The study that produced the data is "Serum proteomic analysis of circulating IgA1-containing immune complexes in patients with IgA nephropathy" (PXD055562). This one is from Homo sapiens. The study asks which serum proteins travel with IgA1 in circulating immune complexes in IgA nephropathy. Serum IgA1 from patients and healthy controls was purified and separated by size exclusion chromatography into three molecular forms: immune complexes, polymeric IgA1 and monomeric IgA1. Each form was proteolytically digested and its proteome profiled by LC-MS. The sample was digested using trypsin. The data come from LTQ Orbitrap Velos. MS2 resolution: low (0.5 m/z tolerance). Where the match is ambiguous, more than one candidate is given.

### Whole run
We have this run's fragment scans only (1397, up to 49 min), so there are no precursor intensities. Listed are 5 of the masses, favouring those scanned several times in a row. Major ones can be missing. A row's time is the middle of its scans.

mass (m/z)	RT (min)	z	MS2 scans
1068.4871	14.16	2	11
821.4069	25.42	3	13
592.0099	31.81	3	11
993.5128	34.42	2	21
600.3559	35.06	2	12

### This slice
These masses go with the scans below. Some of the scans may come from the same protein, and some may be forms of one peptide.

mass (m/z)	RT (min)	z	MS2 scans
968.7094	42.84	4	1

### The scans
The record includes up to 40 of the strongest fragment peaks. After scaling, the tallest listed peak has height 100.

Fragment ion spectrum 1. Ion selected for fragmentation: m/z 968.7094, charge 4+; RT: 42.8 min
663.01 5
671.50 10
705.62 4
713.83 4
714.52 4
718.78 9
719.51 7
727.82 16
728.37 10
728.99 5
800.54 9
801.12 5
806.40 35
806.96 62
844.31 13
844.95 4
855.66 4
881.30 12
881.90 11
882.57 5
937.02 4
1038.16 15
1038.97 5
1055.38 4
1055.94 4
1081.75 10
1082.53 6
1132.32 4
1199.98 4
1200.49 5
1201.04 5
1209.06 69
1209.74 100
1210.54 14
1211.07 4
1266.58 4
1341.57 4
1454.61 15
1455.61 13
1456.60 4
Best candidate: EENVATFRGSEYLCYDLSQNPIQSSSDEITLSFK isolated at M+1
How sure: 40%
Could also be: EENVATFRGSEYLCYDLSQN[Deamidated]PIQSSSDEITLSFK [5%]; something else [55%]
From: Neurexin-3 (NRXN3, Q9Y4C0), if the peptide is right
Assignments (first sequence): y12^2+ (671.50); y13^2+ (727.82); b14^2+ (800.54); b15^2+ (881.90); b21^2+ (1209.06); y12 (1341.57); y13 (1454.61); y13 isotope (1455.61)

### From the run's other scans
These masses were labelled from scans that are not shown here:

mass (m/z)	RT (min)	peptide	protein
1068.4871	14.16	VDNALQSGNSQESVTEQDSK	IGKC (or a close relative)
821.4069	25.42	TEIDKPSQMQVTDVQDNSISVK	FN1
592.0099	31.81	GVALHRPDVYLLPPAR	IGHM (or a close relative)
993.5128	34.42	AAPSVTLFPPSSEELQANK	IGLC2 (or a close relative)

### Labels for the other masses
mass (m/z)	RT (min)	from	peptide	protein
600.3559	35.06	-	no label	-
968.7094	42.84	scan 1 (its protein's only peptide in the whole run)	EENVATFRGSEYLCYDLSQNPIQSSSDEITLSFK isolated at M+1 (only a guess)	NRXN3, if the peptide is right (rests on one peptide)